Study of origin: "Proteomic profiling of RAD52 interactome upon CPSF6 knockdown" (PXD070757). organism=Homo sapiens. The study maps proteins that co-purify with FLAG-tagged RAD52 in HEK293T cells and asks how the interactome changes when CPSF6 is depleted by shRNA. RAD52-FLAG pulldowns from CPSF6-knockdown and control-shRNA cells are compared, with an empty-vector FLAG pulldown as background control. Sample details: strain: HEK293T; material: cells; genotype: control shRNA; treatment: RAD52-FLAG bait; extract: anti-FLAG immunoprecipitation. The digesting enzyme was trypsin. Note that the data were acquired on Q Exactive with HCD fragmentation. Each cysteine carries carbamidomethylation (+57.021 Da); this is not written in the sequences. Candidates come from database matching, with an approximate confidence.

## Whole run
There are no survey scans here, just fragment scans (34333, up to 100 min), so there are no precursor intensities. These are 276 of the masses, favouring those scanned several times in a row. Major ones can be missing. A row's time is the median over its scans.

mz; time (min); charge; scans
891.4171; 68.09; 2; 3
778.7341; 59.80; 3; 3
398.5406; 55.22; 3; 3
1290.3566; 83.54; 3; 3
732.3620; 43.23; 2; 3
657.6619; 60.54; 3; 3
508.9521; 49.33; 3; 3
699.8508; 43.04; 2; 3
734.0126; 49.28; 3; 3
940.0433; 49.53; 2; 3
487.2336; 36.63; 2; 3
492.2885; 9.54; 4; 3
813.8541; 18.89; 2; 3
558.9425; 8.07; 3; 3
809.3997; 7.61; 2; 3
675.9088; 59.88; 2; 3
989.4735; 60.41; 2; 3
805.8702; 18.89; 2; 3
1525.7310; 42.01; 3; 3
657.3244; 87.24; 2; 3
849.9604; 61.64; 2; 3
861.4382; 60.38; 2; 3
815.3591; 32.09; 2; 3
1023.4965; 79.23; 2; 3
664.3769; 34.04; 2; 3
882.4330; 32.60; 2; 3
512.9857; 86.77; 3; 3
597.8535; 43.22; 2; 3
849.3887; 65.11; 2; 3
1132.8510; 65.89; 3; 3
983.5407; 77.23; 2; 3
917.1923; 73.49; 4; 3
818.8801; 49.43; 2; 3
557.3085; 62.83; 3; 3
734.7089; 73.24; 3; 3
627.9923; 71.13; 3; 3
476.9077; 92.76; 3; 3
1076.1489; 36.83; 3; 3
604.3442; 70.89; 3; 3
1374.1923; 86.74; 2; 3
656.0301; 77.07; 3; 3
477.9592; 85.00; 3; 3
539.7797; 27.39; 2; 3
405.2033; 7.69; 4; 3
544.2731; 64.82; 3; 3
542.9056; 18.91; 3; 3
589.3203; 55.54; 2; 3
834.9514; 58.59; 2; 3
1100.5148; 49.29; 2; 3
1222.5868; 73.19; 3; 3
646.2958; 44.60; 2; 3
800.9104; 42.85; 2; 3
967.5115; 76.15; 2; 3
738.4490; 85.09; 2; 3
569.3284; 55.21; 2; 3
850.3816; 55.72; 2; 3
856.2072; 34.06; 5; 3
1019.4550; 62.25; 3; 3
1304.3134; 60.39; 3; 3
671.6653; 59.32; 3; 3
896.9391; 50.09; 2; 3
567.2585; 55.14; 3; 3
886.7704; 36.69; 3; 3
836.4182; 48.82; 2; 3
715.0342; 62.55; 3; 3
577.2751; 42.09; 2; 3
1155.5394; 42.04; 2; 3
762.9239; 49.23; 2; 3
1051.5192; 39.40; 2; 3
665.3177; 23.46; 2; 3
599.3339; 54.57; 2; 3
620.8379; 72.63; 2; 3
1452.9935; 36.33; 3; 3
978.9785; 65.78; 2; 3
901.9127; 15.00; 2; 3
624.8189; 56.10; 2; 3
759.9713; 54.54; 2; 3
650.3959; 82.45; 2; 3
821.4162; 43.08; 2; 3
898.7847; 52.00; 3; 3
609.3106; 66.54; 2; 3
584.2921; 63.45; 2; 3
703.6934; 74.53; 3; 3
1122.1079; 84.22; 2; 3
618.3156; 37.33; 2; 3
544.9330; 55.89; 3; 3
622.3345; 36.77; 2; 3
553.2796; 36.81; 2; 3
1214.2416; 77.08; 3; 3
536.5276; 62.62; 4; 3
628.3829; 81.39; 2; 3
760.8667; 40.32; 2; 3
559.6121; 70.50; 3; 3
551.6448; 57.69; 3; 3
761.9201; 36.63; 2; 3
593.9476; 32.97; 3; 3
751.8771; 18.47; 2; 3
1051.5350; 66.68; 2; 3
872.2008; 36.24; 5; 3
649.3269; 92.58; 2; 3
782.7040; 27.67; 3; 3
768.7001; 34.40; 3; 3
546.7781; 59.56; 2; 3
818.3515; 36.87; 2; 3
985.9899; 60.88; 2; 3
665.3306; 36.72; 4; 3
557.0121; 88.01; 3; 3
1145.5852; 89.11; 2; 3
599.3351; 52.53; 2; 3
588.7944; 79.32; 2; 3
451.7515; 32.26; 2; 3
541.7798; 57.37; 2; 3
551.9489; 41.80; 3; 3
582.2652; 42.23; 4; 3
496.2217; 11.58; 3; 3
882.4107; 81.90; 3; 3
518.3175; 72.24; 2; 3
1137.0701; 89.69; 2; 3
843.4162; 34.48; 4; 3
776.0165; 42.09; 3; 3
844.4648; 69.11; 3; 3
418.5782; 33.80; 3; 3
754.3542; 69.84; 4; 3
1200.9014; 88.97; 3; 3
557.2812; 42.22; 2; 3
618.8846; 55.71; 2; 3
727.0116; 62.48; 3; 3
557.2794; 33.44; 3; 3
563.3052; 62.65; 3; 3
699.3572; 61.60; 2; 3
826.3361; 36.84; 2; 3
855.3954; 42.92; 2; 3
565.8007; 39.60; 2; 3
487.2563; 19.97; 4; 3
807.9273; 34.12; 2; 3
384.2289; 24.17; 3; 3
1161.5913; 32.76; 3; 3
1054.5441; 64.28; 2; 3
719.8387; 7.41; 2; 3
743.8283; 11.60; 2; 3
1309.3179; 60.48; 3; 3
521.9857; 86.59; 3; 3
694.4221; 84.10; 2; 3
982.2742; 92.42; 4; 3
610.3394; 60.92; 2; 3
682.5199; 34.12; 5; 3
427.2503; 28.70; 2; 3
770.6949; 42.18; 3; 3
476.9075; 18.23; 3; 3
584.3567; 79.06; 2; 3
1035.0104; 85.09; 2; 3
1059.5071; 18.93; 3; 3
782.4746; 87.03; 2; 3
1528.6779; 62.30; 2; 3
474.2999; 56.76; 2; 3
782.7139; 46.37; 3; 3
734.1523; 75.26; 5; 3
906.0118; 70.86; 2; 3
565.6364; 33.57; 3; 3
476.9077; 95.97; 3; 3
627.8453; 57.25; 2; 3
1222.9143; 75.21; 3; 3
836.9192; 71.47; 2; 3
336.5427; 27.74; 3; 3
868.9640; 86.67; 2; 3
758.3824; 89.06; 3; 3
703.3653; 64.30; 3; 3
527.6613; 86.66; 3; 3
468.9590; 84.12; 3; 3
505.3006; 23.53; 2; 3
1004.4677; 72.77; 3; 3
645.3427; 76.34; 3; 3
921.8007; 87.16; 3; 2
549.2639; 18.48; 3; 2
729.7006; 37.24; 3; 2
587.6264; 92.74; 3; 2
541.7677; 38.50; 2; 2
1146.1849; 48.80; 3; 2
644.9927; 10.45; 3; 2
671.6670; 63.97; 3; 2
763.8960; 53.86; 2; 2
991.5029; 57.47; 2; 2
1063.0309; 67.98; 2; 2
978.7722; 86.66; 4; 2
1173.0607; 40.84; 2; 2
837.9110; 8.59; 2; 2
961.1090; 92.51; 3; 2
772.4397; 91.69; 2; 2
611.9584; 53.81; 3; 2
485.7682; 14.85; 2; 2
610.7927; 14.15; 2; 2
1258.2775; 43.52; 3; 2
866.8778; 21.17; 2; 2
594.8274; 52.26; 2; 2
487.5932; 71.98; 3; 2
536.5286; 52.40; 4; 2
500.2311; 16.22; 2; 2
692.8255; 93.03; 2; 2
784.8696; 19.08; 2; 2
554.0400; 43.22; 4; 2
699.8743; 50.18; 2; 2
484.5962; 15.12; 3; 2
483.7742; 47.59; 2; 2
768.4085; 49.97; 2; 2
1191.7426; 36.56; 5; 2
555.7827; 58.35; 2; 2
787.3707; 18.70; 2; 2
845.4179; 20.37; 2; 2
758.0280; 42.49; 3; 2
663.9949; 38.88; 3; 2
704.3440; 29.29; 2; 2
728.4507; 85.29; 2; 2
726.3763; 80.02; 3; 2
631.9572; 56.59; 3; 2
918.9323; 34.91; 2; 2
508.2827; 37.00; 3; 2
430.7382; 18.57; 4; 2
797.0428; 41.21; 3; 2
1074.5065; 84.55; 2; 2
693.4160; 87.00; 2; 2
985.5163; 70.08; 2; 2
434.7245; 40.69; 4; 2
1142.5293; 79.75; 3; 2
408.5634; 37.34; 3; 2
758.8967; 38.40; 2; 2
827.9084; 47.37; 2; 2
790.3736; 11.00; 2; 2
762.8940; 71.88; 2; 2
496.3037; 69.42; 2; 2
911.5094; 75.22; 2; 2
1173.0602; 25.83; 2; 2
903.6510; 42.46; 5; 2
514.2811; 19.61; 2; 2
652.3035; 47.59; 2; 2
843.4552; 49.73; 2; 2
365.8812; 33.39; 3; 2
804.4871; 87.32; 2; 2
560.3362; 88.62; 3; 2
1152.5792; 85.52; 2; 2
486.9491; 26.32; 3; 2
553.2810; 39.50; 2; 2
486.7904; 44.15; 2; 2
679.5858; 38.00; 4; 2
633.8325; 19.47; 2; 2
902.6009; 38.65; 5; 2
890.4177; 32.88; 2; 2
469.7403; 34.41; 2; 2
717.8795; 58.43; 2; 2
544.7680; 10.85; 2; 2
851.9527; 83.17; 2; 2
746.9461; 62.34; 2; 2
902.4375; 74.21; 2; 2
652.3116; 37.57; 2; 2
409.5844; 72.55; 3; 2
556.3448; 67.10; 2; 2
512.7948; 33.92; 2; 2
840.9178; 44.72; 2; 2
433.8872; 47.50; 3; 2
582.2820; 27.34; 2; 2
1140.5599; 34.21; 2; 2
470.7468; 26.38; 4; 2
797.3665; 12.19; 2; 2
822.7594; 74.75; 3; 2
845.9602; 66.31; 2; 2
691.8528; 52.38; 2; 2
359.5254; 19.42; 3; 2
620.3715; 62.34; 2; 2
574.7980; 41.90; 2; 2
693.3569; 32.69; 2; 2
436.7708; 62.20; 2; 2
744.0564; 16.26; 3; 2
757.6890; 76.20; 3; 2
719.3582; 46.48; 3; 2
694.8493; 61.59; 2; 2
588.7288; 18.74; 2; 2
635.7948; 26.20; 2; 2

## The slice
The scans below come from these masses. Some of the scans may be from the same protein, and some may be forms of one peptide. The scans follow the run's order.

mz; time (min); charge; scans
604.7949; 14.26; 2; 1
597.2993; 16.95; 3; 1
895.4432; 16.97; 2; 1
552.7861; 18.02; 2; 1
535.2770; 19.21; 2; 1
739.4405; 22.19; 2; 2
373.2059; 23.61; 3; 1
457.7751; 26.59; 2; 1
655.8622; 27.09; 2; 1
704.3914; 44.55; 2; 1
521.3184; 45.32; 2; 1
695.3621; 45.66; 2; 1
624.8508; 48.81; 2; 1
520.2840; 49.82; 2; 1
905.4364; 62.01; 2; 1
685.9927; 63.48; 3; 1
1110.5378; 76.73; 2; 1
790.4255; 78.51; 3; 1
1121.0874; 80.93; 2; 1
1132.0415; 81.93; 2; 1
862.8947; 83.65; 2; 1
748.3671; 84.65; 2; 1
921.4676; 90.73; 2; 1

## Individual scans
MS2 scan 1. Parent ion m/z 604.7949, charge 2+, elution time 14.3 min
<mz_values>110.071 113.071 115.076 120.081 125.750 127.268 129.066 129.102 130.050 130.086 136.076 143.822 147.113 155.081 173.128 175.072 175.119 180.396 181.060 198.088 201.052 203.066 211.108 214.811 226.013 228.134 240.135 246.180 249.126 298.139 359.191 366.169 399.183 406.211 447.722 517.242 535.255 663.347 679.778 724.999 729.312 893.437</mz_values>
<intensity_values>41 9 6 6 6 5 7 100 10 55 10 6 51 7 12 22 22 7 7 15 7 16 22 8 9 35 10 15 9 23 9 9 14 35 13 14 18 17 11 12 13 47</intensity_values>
Peak labels: 147.113 y(1) | 246.180 y(2) | 406.211 y(3) | 535.255 y(4) | 663.347 y(5) | 893.437 y(7) | 203.066 b(2) | 129.102 y(1)-H2O | 130.086 y(1)-NH3 | 517.242 y(4)-H2O | 298.139 b(3)-H2O | 399.183 b(4)-H2O | 175.072 a(2) | 359.191 internal TEK
Proposed peptides: {"DSLTEKECVK": "99%"}
Source protein: DNA (cytosine-5)-methyltransferase 1 (DNMT1, P26358)

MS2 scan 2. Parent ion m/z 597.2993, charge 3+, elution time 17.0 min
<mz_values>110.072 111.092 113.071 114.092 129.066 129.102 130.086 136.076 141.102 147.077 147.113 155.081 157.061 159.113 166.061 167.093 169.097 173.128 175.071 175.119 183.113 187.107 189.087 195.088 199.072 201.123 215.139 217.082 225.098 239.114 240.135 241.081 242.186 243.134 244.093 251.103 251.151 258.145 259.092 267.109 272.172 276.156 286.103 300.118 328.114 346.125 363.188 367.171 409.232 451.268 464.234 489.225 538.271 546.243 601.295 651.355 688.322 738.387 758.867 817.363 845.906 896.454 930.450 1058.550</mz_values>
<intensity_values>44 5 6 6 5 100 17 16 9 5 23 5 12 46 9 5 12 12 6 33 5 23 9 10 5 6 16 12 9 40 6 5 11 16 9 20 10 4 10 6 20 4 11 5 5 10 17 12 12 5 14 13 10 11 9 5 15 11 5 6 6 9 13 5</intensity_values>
Peak labels: 147.113 y(1) | 276.156 y(2) | 363.188 y(3) | 464.234 y(4) | 601.295 y(5) | 688.322 y(6) | 817.363 y(7) | 930.450 y(8) | 1058.550 y(9) | 758.867 y(13)++ | 845.906 y(15)++ | 187.107 b(2) | 129.102 y(1)-H2O | 130.086 y(1)-NH3 | 258.145 y(2)-H2O | 169.097 b(2)-H2O | 159.113 a(2) | 328.114 internal SEE-H2O | 346.125 internal SEE | 110.072 Imm-H
Proposed peptides: {"VSSSEELKLESHTSEK": "99%"}
Source protein: E3 ISG15--protein ligase HERC5 (HERC5, Q9UII4)

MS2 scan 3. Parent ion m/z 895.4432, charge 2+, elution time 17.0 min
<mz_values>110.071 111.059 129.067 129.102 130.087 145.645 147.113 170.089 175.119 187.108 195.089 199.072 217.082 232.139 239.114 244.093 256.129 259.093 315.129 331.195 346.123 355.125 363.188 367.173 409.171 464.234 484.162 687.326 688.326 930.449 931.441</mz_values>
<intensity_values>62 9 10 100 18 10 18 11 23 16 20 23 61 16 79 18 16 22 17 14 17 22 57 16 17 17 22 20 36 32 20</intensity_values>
The same neutral mass as scan 2, in a different charge state and at about the same time. The peaks in common include that scan's b(2), y(1), y(3), y(4), y(6) and y(8).
Peak labels: 147.113 y(1) | 363.188 y(3) | 464.234 y(4) | 688.326 y(6) | 930.449 y(8) | 187.108 b(2) | 129.102 y(1)-H2O | 130.087 y(1)-NH3 | 256.129 b(3)-H2O | 346.123 internal SEE | 110.071 Imm-H
Proposed peptides: {"VSSSEELKLESHTSEK": "90%"}
Source protein: E3 ISG15--protein ligase HERC5 (HERC5, Q9UII4)

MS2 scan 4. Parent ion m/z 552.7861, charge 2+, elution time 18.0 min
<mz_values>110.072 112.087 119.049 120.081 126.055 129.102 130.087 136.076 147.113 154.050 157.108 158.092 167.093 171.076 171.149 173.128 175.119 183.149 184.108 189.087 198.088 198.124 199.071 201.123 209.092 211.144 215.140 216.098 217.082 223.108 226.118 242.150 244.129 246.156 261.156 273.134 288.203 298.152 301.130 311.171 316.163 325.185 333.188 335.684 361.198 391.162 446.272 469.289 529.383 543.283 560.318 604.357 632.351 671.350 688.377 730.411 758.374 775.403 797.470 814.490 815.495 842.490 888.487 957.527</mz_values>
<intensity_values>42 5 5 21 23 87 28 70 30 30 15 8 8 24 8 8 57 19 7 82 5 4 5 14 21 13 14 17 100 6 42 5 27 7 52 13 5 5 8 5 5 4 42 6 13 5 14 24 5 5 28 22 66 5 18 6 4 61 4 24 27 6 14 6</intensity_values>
Peak labels: 175.119 y(1) | 246.156 y(2) | 333.188 y(3) | 446.272 y(4) | 560.318 y(5) | 688.377 y(6) | 775.403 y(7) | 888.487 y(8) | 217.082 b(2) | 157.108 y(1)-H2O | 158.092 y(1)-NH3 | 316.163 y(3)-NH3 | 543.283 y(5)-NH3 | 671.350 y(6)-NH3 | 335.684 y(6)-H2O++ | 758.374 y(7)-NH3 | 199.071 b(2)-H2O | 189.087 a(2) | 112.087 Imm-R-NH3
Proposed peptides: {"SELSQNISAR": "99%"}
Source protein: WD repeat-containing protein 11 (WDR11, Q9BZH6)

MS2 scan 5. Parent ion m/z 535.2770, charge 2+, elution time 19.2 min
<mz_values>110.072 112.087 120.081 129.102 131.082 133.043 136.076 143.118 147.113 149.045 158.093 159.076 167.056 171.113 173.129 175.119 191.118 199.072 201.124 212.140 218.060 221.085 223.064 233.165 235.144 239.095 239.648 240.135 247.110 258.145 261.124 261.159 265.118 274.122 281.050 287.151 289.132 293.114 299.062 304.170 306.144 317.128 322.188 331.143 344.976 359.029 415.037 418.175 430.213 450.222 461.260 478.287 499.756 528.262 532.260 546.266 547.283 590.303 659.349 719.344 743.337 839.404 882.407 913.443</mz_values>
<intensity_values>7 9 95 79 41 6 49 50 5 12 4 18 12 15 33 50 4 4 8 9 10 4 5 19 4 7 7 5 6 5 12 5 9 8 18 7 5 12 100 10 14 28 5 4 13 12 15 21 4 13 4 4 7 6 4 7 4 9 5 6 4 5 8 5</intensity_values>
Peak labels: 175.119 y(1) | 478.287 y(3) | 304.170 y(4)++ | 450.222 y(6)++ | 499.756 y(7)++ | 171.113 b(2) | 158.093 y(1)-NH3 | 461.260 y(3)-NH3 | 590.303 y(4)-NH3 | 719.344 y(5)-NH3 | 882.407 y(6)-NH3 | 143.118 a(2) | 112.087 Imm-R-NH3 | 120.081 Imm-F | 136.076 Imm-Y
Proposed peptides: {"AVYEEFRR": "98%"}
Source protein: E3 ISG15--protein ligase HERC5 (HERC5, Q9UII4)

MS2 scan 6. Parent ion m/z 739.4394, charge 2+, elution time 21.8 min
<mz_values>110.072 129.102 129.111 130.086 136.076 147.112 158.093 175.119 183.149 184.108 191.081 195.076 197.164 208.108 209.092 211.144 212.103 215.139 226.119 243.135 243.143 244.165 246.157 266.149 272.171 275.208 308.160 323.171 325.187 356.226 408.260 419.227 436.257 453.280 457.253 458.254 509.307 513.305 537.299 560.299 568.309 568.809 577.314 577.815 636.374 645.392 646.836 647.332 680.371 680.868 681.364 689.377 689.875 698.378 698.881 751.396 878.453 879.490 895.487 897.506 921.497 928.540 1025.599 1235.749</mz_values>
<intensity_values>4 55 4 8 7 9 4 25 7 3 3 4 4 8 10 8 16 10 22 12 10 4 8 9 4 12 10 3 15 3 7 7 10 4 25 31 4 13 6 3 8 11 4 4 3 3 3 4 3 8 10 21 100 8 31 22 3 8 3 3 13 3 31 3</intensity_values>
Peak labels: 147.112 y(1) | 275.208 y(2) | 645.392 y(6) | 928.540 y(9) | 1025.599 y(10) | 513.305 y(10)++ | 1235.749 y(12) | 243.143 b(2) | 453.280 b(4) | 129.102 y(1)-H2O | 130.086 y(1)-NH3 | 226.119 b(2)-NH3 | 323.171 b(3)-NH3 | 436.257 b(4)-NH3
Proposed peptides: {"KNPLPPSVGVVDKK": "90%"}
Source protein: SERPINE1 mRNA-binding protein 1 (SERBP1, Q8NC51)

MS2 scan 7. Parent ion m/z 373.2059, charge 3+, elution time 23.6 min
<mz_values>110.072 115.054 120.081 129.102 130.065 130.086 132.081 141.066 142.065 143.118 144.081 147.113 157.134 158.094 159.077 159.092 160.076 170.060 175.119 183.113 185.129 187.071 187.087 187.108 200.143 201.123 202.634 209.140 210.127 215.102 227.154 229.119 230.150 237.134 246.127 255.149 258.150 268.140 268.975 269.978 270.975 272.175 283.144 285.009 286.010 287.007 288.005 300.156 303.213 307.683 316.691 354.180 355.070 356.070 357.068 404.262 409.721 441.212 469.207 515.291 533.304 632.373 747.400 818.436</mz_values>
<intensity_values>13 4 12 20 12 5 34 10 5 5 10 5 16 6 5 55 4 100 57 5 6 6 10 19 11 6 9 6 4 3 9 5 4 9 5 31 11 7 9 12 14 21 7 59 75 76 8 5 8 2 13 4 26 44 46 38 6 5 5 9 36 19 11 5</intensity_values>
Peak labels: 175.119 y(1) | 303.213 y(2) | 404.262 y(3) | 202.634 y(3)++ | 533.304 y(4) | 632.373 y(5) | 316.691 y(5)++ | 747.400 y(6) | 818.436 y(7) | 409.721 y(7)++ | 158.094 y(1)-NH3 | 515.291 y(4)-H2O | 258.150 y(4)-H2O++ | 307.683 y(5)-H2O++ | 272.175 a(2) | 300.156 internal IAD | 159.092 Imm-W
Proposed peptides: {"WIADVETKR": "99%"}
Source protein: E3 ISG15--protein ligase HERC5 (HERC5, Q9UII4)

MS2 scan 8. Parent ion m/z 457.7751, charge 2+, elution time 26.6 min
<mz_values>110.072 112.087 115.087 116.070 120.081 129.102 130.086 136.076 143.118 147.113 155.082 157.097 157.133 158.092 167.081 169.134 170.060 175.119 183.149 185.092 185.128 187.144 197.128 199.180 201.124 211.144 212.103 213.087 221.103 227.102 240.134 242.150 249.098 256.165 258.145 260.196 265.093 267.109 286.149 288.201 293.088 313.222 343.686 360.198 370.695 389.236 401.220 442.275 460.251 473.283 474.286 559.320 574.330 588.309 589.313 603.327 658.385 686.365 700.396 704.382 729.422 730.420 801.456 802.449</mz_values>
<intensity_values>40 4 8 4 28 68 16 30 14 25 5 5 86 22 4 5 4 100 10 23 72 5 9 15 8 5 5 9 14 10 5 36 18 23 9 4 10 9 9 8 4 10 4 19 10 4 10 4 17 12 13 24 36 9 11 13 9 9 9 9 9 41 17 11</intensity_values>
Peak labels: 175.119 y(1) | 360.198 y(3) | 473.283 y(4) | 574.330 y(5) | 730.420 y(7) | 801.456 y(8) | 185.128 b(2) | 242.150 b(3) | 158.092 y(1)-NH3 | 286.149 y(2)-NH3 | 157.133 a(2) | 129.102 internal GV-CO | 157.097 internal GV | 201.124 internal VT | 240.134 internal GVT-H2O | 258.145 internal GVT | 112.087 Imm-R-NH3
Proposed peptides: {"LAGVTLGQR": "99%"}
Source protein: DNA (cytosine-5)-methyltransferase 1 (DNMT1, P26358)

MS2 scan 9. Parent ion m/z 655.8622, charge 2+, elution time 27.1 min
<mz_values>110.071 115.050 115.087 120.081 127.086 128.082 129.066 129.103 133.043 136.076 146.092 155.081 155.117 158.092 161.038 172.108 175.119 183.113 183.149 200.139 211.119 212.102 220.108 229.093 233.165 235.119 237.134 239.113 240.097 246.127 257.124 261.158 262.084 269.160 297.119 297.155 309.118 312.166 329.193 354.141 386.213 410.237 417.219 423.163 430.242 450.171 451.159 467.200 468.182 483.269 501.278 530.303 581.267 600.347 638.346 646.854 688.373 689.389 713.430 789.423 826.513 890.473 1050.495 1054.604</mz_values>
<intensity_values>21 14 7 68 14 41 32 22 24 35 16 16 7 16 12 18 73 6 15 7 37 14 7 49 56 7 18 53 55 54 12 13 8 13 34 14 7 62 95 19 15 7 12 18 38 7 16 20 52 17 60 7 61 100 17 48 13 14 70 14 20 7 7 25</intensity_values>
Peak labels: 175.119 y(1) | 329.193 y(3) | 430.242 y(4) | 501.278 y(5) | 600.347 y(6) | 713.430 y(7) | 826.513 y(8) | 1054.604 y(11) | 257.124 b(2) | 158.092 y(1)-NH3 | 312.166 y(3)-NH3 | 483.269 y(5)-H2O | 239.113 b(2)-H2O | 240.097 b(2)-NH3 | 297.119 b(3)-NH3 | 354.141 b(4)-NH3 | 467.200 b(5)-H2O | 468.182 b(5)-NH3 | 581.267 b(6)-NH3 | 646.854 prec-H2O++ | 115.050 internal GG | 127.086 internal PG-CO | 155.081 internal PG | 229.093 internal GGN
Proposed peptides: {"QQGGNIIVATPGR": "99%"}
Source protein: ATP-dependent RNA helicase DDX55 (DDX55, Q8NHQ9)

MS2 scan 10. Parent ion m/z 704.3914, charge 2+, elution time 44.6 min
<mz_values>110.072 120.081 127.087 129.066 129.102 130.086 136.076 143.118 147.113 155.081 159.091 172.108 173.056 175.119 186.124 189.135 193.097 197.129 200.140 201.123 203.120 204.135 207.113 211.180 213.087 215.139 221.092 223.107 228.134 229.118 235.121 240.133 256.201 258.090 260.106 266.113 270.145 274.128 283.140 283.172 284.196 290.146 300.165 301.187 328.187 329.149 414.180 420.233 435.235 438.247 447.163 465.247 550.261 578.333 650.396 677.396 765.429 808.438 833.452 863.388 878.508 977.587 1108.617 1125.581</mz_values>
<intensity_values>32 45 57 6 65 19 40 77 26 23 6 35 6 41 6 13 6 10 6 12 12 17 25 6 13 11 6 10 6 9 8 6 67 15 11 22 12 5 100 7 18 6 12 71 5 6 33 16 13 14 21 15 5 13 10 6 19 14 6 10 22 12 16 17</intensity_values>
Peak labels: 147.113 y(1) | 204.135 y(2) | 301.187 y(3) | 438.247 y(4) | 650.396 y(6) | 765.429 y(7) | 878.508 y(8) | 977.587 y(9) | 1108.617 y(10) | 172.108 b(1) | 300.165 b(2) | 129.102 y(1)-H2O | 130.086 y(1)-NH3 | 186.124 y(2)-H2O | 283.140 b(2)-NH3 | 414.180 b(3)-NH3 | 420.233 b(7)-H2O++ | 328.187 internal VID | 465.247 internal DVLH | 110.072 Imm-H
Proposed peptides: {"(carb)-KQMVIDVLHPGK": "55%", "K(carb)QMVIDVLHPGK": "35%"}
Source protein: Small ribosomal subunit protein eS24 (RPS24, P62847)

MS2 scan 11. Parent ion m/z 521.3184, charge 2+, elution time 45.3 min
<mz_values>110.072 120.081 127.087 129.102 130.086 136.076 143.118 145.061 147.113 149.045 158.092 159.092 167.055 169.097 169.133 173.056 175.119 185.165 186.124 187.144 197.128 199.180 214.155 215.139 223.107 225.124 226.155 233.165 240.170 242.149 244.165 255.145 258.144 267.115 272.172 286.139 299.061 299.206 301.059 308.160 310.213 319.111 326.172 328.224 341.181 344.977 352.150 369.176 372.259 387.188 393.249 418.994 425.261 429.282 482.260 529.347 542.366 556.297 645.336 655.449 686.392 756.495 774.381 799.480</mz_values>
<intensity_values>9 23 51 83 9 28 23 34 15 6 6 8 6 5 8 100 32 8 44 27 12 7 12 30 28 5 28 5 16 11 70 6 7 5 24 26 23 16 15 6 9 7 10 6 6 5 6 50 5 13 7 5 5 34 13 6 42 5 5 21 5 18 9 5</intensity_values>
Peak labels: 147.113 y(1) | 244.165 y(2) | 372.259 y(3) | 429.282 y(4) | 542.366 y(5) | 655.449 y(6) | 328.224 y(6)++ | 756.495 y(7) | 173.056 b(1) | 286.139 b(2) | 387.188 b(3) | 129.102 y(1)-H2O | 130.086 y(1)-NH3 | 226.155 y(2)-H2O | 369.176 b(3)-H2O | 482.260 b(4)-H2O | 145.061 a(1) | 258.144 a(2) | 299.206 internal LGK
Proposed peptides: {"(carb)-ELTLLGKPK": "90%"}
Source protein: Transcription factor A, mitochondrial (TFAM, Q00059)

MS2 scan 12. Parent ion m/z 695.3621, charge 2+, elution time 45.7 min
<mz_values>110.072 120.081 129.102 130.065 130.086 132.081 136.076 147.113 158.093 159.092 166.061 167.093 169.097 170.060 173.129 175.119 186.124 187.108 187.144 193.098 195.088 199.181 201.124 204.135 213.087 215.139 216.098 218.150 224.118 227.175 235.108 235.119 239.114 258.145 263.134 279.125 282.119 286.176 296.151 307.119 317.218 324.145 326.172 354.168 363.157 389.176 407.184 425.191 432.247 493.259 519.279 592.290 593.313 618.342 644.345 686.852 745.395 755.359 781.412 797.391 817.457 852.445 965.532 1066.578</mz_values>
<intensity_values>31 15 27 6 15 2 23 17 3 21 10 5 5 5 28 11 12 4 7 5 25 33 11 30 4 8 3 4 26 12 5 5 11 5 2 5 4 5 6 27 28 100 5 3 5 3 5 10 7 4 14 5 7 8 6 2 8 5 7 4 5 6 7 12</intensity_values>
Peak labels: 147.113 y(1) | 204.135 y(2) | 317.218 y(3) | 432.247 y(4) | 519.279 y(5) | 618.342 y(6) | 781.412 y(7) | 852.445 y(8) | 965.532 y(9) | 1066.578 y(10) | 324.145 b(2) | 425.191 b(3) | 129.102 y(1)-H2O | 130.086 y(1)-NH3 | 186.124 y(2)-H2O | 187.108 y(2)-NH3 | 593.313 y(11)-H2O++ | 407.184 b(3)-H2O | 296.151 a(2) | 686.852 prec-NH3++ | 187.144 internal TL-CO | 215.139 internal TL | 235.108 internal AY | 239.114 internal HT | 286.176 internal TLA | 110.072 Imm-H | 136.076 Imm-Y | 159.092 Imm-W
Proposed peptides: {"WHTLAYVSDLGK": "99%"}
Source protein: E3 ISG15--protein ligase HERC5 (HERC5, Q9UII4)

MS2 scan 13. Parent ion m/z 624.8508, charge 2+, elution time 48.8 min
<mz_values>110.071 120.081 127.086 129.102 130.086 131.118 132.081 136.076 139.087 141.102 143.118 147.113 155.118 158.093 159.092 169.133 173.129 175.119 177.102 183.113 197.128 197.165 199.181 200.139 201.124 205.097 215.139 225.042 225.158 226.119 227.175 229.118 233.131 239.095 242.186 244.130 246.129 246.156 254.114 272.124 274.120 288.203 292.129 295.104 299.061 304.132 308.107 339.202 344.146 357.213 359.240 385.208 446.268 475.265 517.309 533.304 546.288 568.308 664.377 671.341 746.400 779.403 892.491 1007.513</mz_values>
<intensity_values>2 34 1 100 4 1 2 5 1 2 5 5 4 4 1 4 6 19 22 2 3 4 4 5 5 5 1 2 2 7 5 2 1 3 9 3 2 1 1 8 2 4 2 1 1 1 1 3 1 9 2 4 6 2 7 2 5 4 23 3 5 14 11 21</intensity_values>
Peak labels: 175.119 y(1) | 246.156 y(2) | 359.240 y(3) | 446.268 y(4) | 517.309 y(5) | 664.377 y(6) | 779.403 y(7) | 892.491 y(8) | 1007.513 y(9) | 568.308 y(10)++ | 242.186 b(2) | 357.213 b(3) | 158.093 y(1)-NH3 | 225.158 b(2)-NH3 | 339.202 b(3)-H2O | 344.146 internal DLD | 120.081 Imm-F
Proposed peptides: {"LKDLDFASLAR": "99%"}
Source protein: ATP-dependent RNA helicase DDX55 (DDX55, Q8NHQ9)

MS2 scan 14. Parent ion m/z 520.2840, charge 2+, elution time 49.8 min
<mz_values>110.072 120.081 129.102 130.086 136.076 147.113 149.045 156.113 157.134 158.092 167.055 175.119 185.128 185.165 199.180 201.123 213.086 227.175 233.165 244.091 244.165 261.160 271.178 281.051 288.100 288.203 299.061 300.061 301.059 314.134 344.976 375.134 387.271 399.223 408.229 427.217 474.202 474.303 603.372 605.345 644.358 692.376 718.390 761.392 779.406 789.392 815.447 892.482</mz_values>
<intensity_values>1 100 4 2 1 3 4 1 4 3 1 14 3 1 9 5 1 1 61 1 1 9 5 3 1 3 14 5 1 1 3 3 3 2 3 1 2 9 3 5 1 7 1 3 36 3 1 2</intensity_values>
Peak labels: 175.119 y(1) | 288.203 y(2) | 387.271 y(3) | 474.303 y(4) | 605.345 y(5) | 692.376 y(6) | 779.406 y(7) | 261.160 b(2) | 158.092 y(1)-NH3 | 271.178 y(2)-NH3 | 761.392 y(7)-H2O | 233.165 a(2) | 201.123 internal LS | 120.081 Imm-F
Proposed peptides: {"FLSSMSVLR": "99%"}
Source protein: Cyclin-A2 (CCNA2, P20248)

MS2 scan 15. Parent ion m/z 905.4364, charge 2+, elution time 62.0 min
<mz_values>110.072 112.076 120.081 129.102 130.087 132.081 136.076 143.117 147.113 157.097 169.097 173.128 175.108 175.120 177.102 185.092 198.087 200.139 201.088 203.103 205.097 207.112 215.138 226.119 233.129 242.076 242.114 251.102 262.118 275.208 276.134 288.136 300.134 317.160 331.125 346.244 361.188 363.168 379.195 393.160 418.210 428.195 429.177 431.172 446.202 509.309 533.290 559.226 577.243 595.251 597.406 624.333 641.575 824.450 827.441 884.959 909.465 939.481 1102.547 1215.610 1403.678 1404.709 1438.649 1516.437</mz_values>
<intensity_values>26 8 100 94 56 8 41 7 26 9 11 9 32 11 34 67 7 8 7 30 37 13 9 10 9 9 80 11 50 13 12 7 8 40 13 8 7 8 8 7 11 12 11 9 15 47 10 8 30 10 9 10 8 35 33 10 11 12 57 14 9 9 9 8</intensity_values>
Peak labels: 147.113 y(1) | 275.208 y(2) | 346.244 y(3) | 509.309 y(4) | 624.333 y(5) | 824.450 y(7) | 939.481 y(8) | 1102.547 y(9) | 1215.610 y(10) | 1403.678 y(12) | 203.103 b(2) | 595.251 b(6) | 129.102 y(1)-H2O | 130.087 y(1)-NH3 | 185.092 b(2)-H2O | 242.114 b(3)-H2O | 446.202 b(5)-H2O | 577.243 b(6)-H2O | 175.108 a(2) | 177.102 internal GF-CO | 200.139 internal AK | 205.097 internal GF | 262.118 internal GFG | 363.168 internal TGFG | 393.160 internal GFGM | 120.081 Imm-F | 136.076 Imm-Y
Proposed peptides: {"TTGFGMIYDSLDYAKK": "99%"}
Source protein: Small ribosomal subunit protein eS24 (RPS24, P62847)

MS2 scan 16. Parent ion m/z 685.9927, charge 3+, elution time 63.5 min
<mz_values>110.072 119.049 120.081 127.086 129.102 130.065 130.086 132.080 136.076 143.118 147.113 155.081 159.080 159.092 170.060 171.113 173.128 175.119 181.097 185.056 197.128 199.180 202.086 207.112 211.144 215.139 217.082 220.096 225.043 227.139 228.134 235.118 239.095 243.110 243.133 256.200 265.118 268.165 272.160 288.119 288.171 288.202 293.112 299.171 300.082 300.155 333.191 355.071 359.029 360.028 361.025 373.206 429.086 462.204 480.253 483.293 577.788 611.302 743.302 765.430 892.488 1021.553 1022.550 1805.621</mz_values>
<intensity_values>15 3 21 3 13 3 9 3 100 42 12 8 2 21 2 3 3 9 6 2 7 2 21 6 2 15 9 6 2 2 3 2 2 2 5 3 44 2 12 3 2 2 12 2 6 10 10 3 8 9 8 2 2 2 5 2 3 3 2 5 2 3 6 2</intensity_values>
Peak labels: 147.113 y(1) | 333.191 y(2) | 611.302 y(4) | 1021.553 y(8) | 293.112 b(2) | 129.102 y(1)-H2O | 130.086 y(1)-NH3 | 265.118 a(2) | 127.086 internal PG-CO | 155.081 internal PG | 197.128 internal TI-H2O | 215.139 internal TI | 235.118 internal HP | 110.072 Imm-H | 120.081 Imm-F | 136.076 Imm-Y | 159.092 Imm-W
Proposed peptides: {"YEPGYNSSHPTIVMFWK": "90%"}
Source protein: E3 ISG15--protein ligase HERC5 (HERC5, Q9UII4)

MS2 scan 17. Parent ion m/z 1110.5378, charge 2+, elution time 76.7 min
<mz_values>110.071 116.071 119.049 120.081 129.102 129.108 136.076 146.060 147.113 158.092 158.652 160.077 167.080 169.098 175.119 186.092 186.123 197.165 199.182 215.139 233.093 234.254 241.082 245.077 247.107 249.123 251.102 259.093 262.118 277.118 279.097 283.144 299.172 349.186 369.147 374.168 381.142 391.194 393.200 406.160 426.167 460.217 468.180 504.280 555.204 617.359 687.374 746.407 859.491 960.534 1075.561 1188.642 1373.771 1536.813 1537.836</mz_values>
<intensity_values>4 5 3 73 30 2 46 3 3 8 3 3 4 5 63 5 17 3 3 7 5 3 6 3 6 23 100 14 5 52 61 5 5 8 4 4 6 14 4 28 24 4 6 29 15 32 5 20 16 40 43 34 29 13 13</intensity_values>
Peak labels: 175.119 y(1) | 391.194 y(3) | 504.280 y(4) | 617.359 y(5) | 746.407 y(6) | 859.491 y(7) | 960.534 y(8) | 1075.561 y(9) | 1188.642 y(10) | 1373.771 y(12) | 687.374 y(12)++ | 1536.813 y(13) | 279.097 b(2) | 426.167 b(3) | 555.204 b(4) | 158.092 y(1)-NH3 | 374.168 y(3)-NH3 | 251.102 a(2) | 186.123 internal GK | 215.139 internal TI | 241.082 internal EE-H2O | 249.123 internal FE-CO | 259.093 internal EE | 277.118 internal FE | 349.186 internal YGK | 406.160 internal FEE | 120.081 Imm-F | 136.076 Imm-Y
Proposed peptides: {"DYFEEYGKIDTIEIITDR": "99%"}
Source protein: Heterogeneous nuclear ribonucleoproteins A2/B1 (HNRNPA2B1, P22626)

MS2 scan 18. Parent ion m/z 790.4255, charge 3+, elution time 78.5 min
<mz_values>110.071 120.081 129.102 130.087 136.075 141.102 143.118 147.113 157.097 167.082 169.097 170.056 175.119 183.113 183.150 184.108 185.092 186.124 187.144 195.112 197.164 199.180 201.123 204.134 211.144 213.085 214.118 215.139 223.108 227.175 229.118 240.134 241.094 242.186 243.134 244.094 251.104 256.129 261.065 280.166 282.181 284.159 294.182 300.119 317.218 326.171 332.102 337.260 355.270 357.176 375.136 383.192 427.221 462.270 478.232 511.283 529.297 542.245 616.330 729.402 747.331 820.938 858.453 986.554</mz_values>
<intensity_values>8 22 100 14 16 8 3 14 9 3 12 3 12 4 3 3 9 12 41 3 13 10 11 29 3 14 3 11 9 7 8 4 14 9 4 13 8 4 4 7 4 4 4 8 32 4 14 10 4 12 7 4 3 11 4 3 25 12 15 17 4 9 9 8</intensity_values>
Peak labels: 147.113 y(1) | 204.134 y(2) | 317.218 y(3) | 529.297 y(5) | 616.330 y(6) | 858.453 y(8) | 986.554 y(9) | 242.186 b(2) | 355.270 b(3) | 729.402 b(6) | 820.938 b(14)++ | 129.102 y(1)-H2O | 130.087 y(1)-NH3 | 186.124 y(2)-H2O | 511.283 y(5)-H2O | 337.260 b(3)-H2O | 300.119 internal SPD | 326.171 internal PDL | 357.176 internal LDQ | 375.136 internal DQM | 383.192 internal PDLG | 427.221 internal PSLE | 542.245 internal PSLED
Proposed peptides: {"KLLDQMPSLEDLKELSPDLGK": "99%"}
Source protein: E3 ISG15--protein ligase HERC5 (HERC5, Q9UII4)

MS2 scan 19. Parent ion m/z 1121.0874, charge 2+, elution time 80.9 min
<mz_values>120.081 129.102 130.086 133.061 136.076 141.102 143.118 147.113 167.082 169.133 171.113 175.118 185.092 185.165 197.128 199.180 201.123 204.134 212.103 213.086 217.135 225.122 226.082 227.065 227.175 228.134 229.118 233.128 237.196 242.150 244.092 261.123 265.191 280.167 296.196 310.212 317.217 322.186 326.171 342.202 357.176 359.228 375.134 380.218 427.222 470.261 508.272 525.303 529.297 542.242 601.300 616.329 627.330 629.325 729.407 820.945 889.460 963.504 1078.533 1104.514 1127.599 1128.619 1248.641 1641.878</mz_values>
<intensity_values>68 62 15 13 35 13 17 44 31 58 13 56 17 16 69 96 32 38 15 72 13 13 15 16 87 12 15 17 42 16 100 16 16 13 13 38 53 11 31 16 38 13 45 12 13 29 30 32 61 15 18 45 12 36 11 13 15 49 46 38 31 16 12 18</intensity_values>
Against scan 18, this peptide measures about 128.09 Da lighter. Shared peaks include scan 18's y(1), y(2), y(3), y(5) and y(6). Shifted by that mass: that scan's b(3) to 227.175 (b(2) here), b(6) to 601.300 (b(5) here).
Peak labels: 147.113 y(1) | 204.134 y(2) | 317.217 y(3) | 529.297 y(5) | 616.329 y(6) | 729.407 y(7) | 820.945 y(15)++ | 227.175 b(2) | 342.202 b(3) | 470.261 b(4) | 601.300 b(5) | 129.102 y(1)-H2O | 130.086 y(1)-NH3 | 199.180 a(2) | 326.171 internal PDL | 357.176 internal LDQ | 375.134 internal DQM | 542.242 internal PSLED
Proposed peptides: {"LLDQMPSLEDLKELSPDLGK": "99%"}
Source protein: E3 ISG15--protein ligase HERC5 (HERC5, Q9UII4)

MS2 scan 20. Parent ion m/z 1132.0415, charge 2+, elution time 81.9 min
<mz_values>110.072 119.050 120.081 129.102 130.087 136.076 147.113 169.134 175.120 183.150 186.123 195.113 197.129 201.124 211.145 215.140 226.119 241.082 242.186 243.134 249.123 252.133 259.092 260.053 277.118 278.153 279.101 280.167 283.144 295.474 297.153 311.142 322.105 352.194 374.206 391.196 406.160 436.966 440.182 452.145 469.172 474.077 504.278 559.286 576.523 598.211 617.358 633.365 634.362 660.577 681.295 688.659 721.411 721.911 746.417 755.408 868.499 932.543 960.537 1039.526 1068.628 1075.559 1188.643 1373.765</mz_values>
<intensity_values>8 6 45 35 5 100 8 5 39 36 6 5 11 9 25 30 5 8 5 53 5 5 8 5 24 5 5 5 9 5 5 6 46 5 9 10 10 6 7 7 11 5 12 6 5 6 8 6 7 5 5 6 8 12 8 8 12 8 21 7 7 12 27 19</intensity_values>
Compared with scan 17, the neutral mass is about 43.01 Da heavier. Shared peaks include that scan's y(3), y(4), y(5), y(6), y(8), y(9), y(10) and y(12). Shifted by that mass: that scan's b(2) to 322.105, b(3) to 469.172, b(4) to 598.211.
Peak labels: 175.120 y(1) | 391.196 y(3) | 504.278 y(4) | 617.358 y(5) | 746.417 y(6) | 960.537 y(8) | 1075.559 y(9) | 1188.643 y(10) | 1373.765 y(12) | 322.105 b(2) | 469.172 b(3) | 598.211 b(4) | 186.123 internal GK | 197.129 internal TI-H2O | 215.140 internal TI | 241.082 internal EE-H2O | 242.186 internal KI | 243.134 internal IE | 249.123 internal FE-CO | 259.092 internal EE | 277.118 internal FE | 406.160 internal FEE | 440.182 internal YFE | 120.081 Imm-F | 136.076 Imm-Y
Proposed peptides: {"(carb)-DYFEEYGKIDTIEIITDR": "85%", "none of these": "15%"}
Source protein: Heterogeneous nuclear ribonucleoproteins A2/B1 (HNRNPA2B1, P22626)

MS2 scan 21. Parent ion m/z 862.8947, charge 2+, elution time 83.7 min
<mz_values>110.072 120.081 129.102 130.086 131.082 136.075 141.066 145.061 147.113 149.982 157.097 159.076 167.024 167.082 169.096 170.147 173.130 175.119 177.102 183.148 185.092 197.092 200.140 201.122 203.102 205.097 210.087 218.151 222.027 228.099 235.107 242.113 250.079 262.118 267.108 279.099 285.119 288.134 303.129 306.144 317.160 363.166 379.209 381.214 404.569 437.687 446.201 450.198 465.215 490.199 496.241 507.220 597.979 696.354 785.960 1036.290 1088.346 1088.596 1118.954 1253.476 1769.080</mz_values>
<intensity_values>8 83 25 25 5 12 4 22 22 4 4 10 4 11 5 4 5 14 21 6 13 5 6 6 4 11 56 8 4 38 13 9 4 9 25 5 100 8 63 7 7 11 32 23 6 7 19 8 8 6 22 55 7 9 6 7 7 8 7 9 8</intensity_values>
Peak labels: 147.113 y(1) | 218.151 y(2) | 381.214 y(3) | 496.241 y(4) | 696.354 y(6) | 145.061 b(1) | 303.129 b(3) | 450.198 b(4) | 507.220 b(5) | 129.102 y(1)-H2O | 130.086 y(1)-NH3 | 200.140 y(2)-H2O | 201.122 y(2)-NH3 | 228.099 b(2)-H2O | 285.119 b(3)-H2O | 131.082 internal TG-CO | 141.066 internal TG-H2O | 159.076 internal TG | 177.102 internal GF-CO | 205.097 internal GF | 235.107 internal YA | 262.118 internal GFG | 279.099 internal YD | 288.134 internal TGF-H2O | 306.144 internal TGF | 363.166 internal TGFG | 465.215 internal GMIY | 120.081 Imm-F | 136.075 Imm-Y
Proposed peptides: {"(carb)-TTGFGMIYDSLDYAK": "90%"}
Source protein: Small ribosomal subunit protein eS24 (RPS24, P62847)

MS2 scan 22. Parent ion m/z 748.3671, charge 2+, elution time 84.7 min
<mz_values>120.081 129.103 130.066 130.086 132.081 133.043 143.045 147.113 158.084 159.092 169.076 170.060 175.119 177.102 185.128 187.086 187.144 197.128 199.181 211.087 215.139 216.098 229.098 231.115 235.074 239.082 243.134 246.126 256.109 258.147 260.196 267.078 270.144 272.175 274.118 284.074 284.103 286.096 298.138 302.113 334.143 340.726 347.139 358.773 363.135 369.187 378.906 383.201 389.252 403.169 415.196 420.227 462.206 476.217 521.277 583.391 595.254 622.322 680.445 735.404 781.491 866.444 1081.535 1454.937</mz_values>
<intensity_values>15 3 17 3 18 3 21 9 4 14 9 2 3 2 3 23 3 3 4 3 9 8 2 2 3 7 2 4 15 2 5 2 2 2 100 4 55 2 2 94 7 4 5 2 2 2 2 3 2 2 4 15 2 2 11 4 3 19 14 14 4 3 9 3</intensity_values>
Peak labels: 147.113 y(1) | 260.196 y(2) | 420.227 y(3) | 521.277 y(4) | 622.322 y(5) | 735.404 y(6) | 866.444 y(7) | 1081.535 y(9) | 302.113 b(2) | 415.196 b(3) | 129.103 y(1)-H2O | 130.086 y(1)-NH3 | 284.103 b(2)-H2O | 274.118 a(2) | 187.144 internal IT-CO | 197.128 internal IT-H2O | 215.139 internal IT | 216.098 internal TN | 347.139 internal TNM | 363.135 internal TTC | 476.217 internal ITTC | 133.043 Imm-C(cam) | 159.092 Imm-W
Proposed peptides: {"DWITNMITTCLK": "98%"}
Source protein: E3 ISG15--protein ligase HERC5 (HERC5, Q9UII4)
Apparently also in the isolation window: M(ox)SVQPTVSLGGFEITPPVVLR, charge 3, m/z 748.41; its peaks: 175.119 y(1) | 235.074 b(2) | 334.143 b(3) | 583.391 y(5) | 680.445 y(6) | 781.491 y(7)

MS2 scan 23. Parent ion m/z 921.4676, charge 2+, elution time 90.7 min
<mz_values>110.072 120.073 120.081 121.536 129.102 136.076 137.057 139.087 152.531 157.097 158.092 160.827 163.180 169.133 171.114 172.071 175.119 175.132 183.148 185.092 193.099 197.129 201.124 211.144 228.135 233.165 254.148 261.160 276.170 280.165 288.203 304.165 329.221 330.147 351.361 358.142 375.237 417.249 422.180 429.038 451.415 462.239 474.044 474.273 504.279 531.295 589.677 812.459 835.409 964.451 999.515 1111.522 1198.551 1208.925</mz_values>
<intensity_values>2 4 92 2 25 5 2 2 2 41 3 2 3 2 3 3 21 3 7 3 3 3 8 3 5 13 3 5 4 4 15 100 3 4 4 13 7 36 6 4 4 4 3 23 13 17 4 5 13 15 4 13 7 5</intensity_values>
Peak labels: 175.119 y(1) | 288.203 y(2) | 375.237 y(3) | 504.279 y(4) | 835.409 y(7) | 964.451 y(8) | 1111.522 y(9) | 1198.551 y(10) | 157.097 b(1) | 304.165 b(2) | 417.249 b(3) | 474.273 b(4) | 531.295 b(5) | 158.092 y(1)-NH3 | 129.102 a(1) | 276.170 a(2) | 171.114 internal IG | 201.124 internal LS | 228.135 internal IGG | 233.165 internal FI-CO | 261.160 internal FI | 120.081 Imm-F
Proposed peptides: {"(carb)-LFIGGLSFETTEESLR": "90%"}
Source protein: Heterogeneous nuclear ribonucleoproteins A2/B1 (HNRNPA2B1, P22626)

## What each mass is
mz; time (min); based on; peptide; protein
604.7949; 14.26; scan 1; DSLTEKECVK; DNMT1
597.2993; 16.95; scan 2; VSSSEELKLESHTSEK; HERC5
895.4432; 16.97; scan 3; VSSSEELKLESHTSEK; HERC5
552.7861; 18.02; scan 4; SELSQNISAR; WDR11
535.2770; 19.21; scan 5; AVYEEFRR; HERC5
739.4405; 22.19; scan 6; KNPLPPSVGVVDKK; SERBP1
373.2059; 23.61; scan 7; WIADVETKR; HERC5
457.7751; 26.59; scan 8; LAGVTLGQR; DNMT1
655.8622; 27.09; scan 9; QQGGNIIVATPGR; DDX55
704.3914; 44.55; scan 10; (carb)-KQMVIDVLHPGK (site uncertain); RPS24
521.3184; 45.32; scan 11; (carb)-ELTLLGKPK; TFAM
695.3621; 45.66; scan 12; WHTLAYVSDLGK; HERC5
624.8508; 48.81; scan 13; LKDLDFASLAR; DDX55
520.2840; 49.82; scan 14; FLSSMSVLR; CCNA2
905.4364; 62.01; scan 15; TTGFGMIYDSLDYAKK; RPS24
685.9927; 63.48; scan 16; YEPGYNSSHPTIVMFWK; HERC5
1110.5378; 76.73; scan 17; DYFEEYGKIDTIEIITDR; HNRNPA2B1
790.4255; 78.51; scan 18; KLLDQMPSLEDLKELSPDLGK; HERC5
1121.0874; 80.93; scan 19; LLDQMPSLEDLKELSPDLGK; HERC5
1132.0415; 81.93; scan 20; (carb)-DYFEEYGKIDTIEIITDR; HNRNPA2B1
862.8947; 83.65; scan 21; (carb)-TTGFGMIYDSLDYAK; RPS24
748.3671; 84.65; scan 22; DWITNMITTCLK; HERC5
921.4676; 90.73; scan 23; (carb)-LFIGGLSFETTEESLR; HNRNPA2B1

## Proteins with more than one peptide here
- Scans 1 and 8: 2 peptides of DNA (cytosine-5)-methyltransferase 1 (DNMT1, P26358). These scans cover residues 34-43 and 587-595 of its 1616 residues.
- Scans 2, 3, 5, 7, 12, 16, 18, 19 and 22: 8 peptides of E3 ISG15--protein ligase HERC5 (HERC5, Q9UII4). These scans cover residues 305-316, 344-359, 399-407, 459-470, 795-815, 879-886 and 926-942 of its 1024 residues.
- Scans 9 and 13: 2 peptides of ATP-dependent RNA helicase DDX55 (DDX55, Q8NHQ9). These scans cover residues 132-144 and 443-453 of its 600 residues.
- Scans 10, 15 and 21: 3 peptides of Small ribosomal subunit protein eS24 (RPS24, P62847). These scans cover residues 21-32 and 69-84 of its 133 residues.
- Scans 17, 20 and 23: 2 peptides of Heterogeneous nuclear ribonucleoproteins A2/B1 (HNRNPA2B1, P22626). These scans cover residues 23-38 and 130-147 of its 353 residues.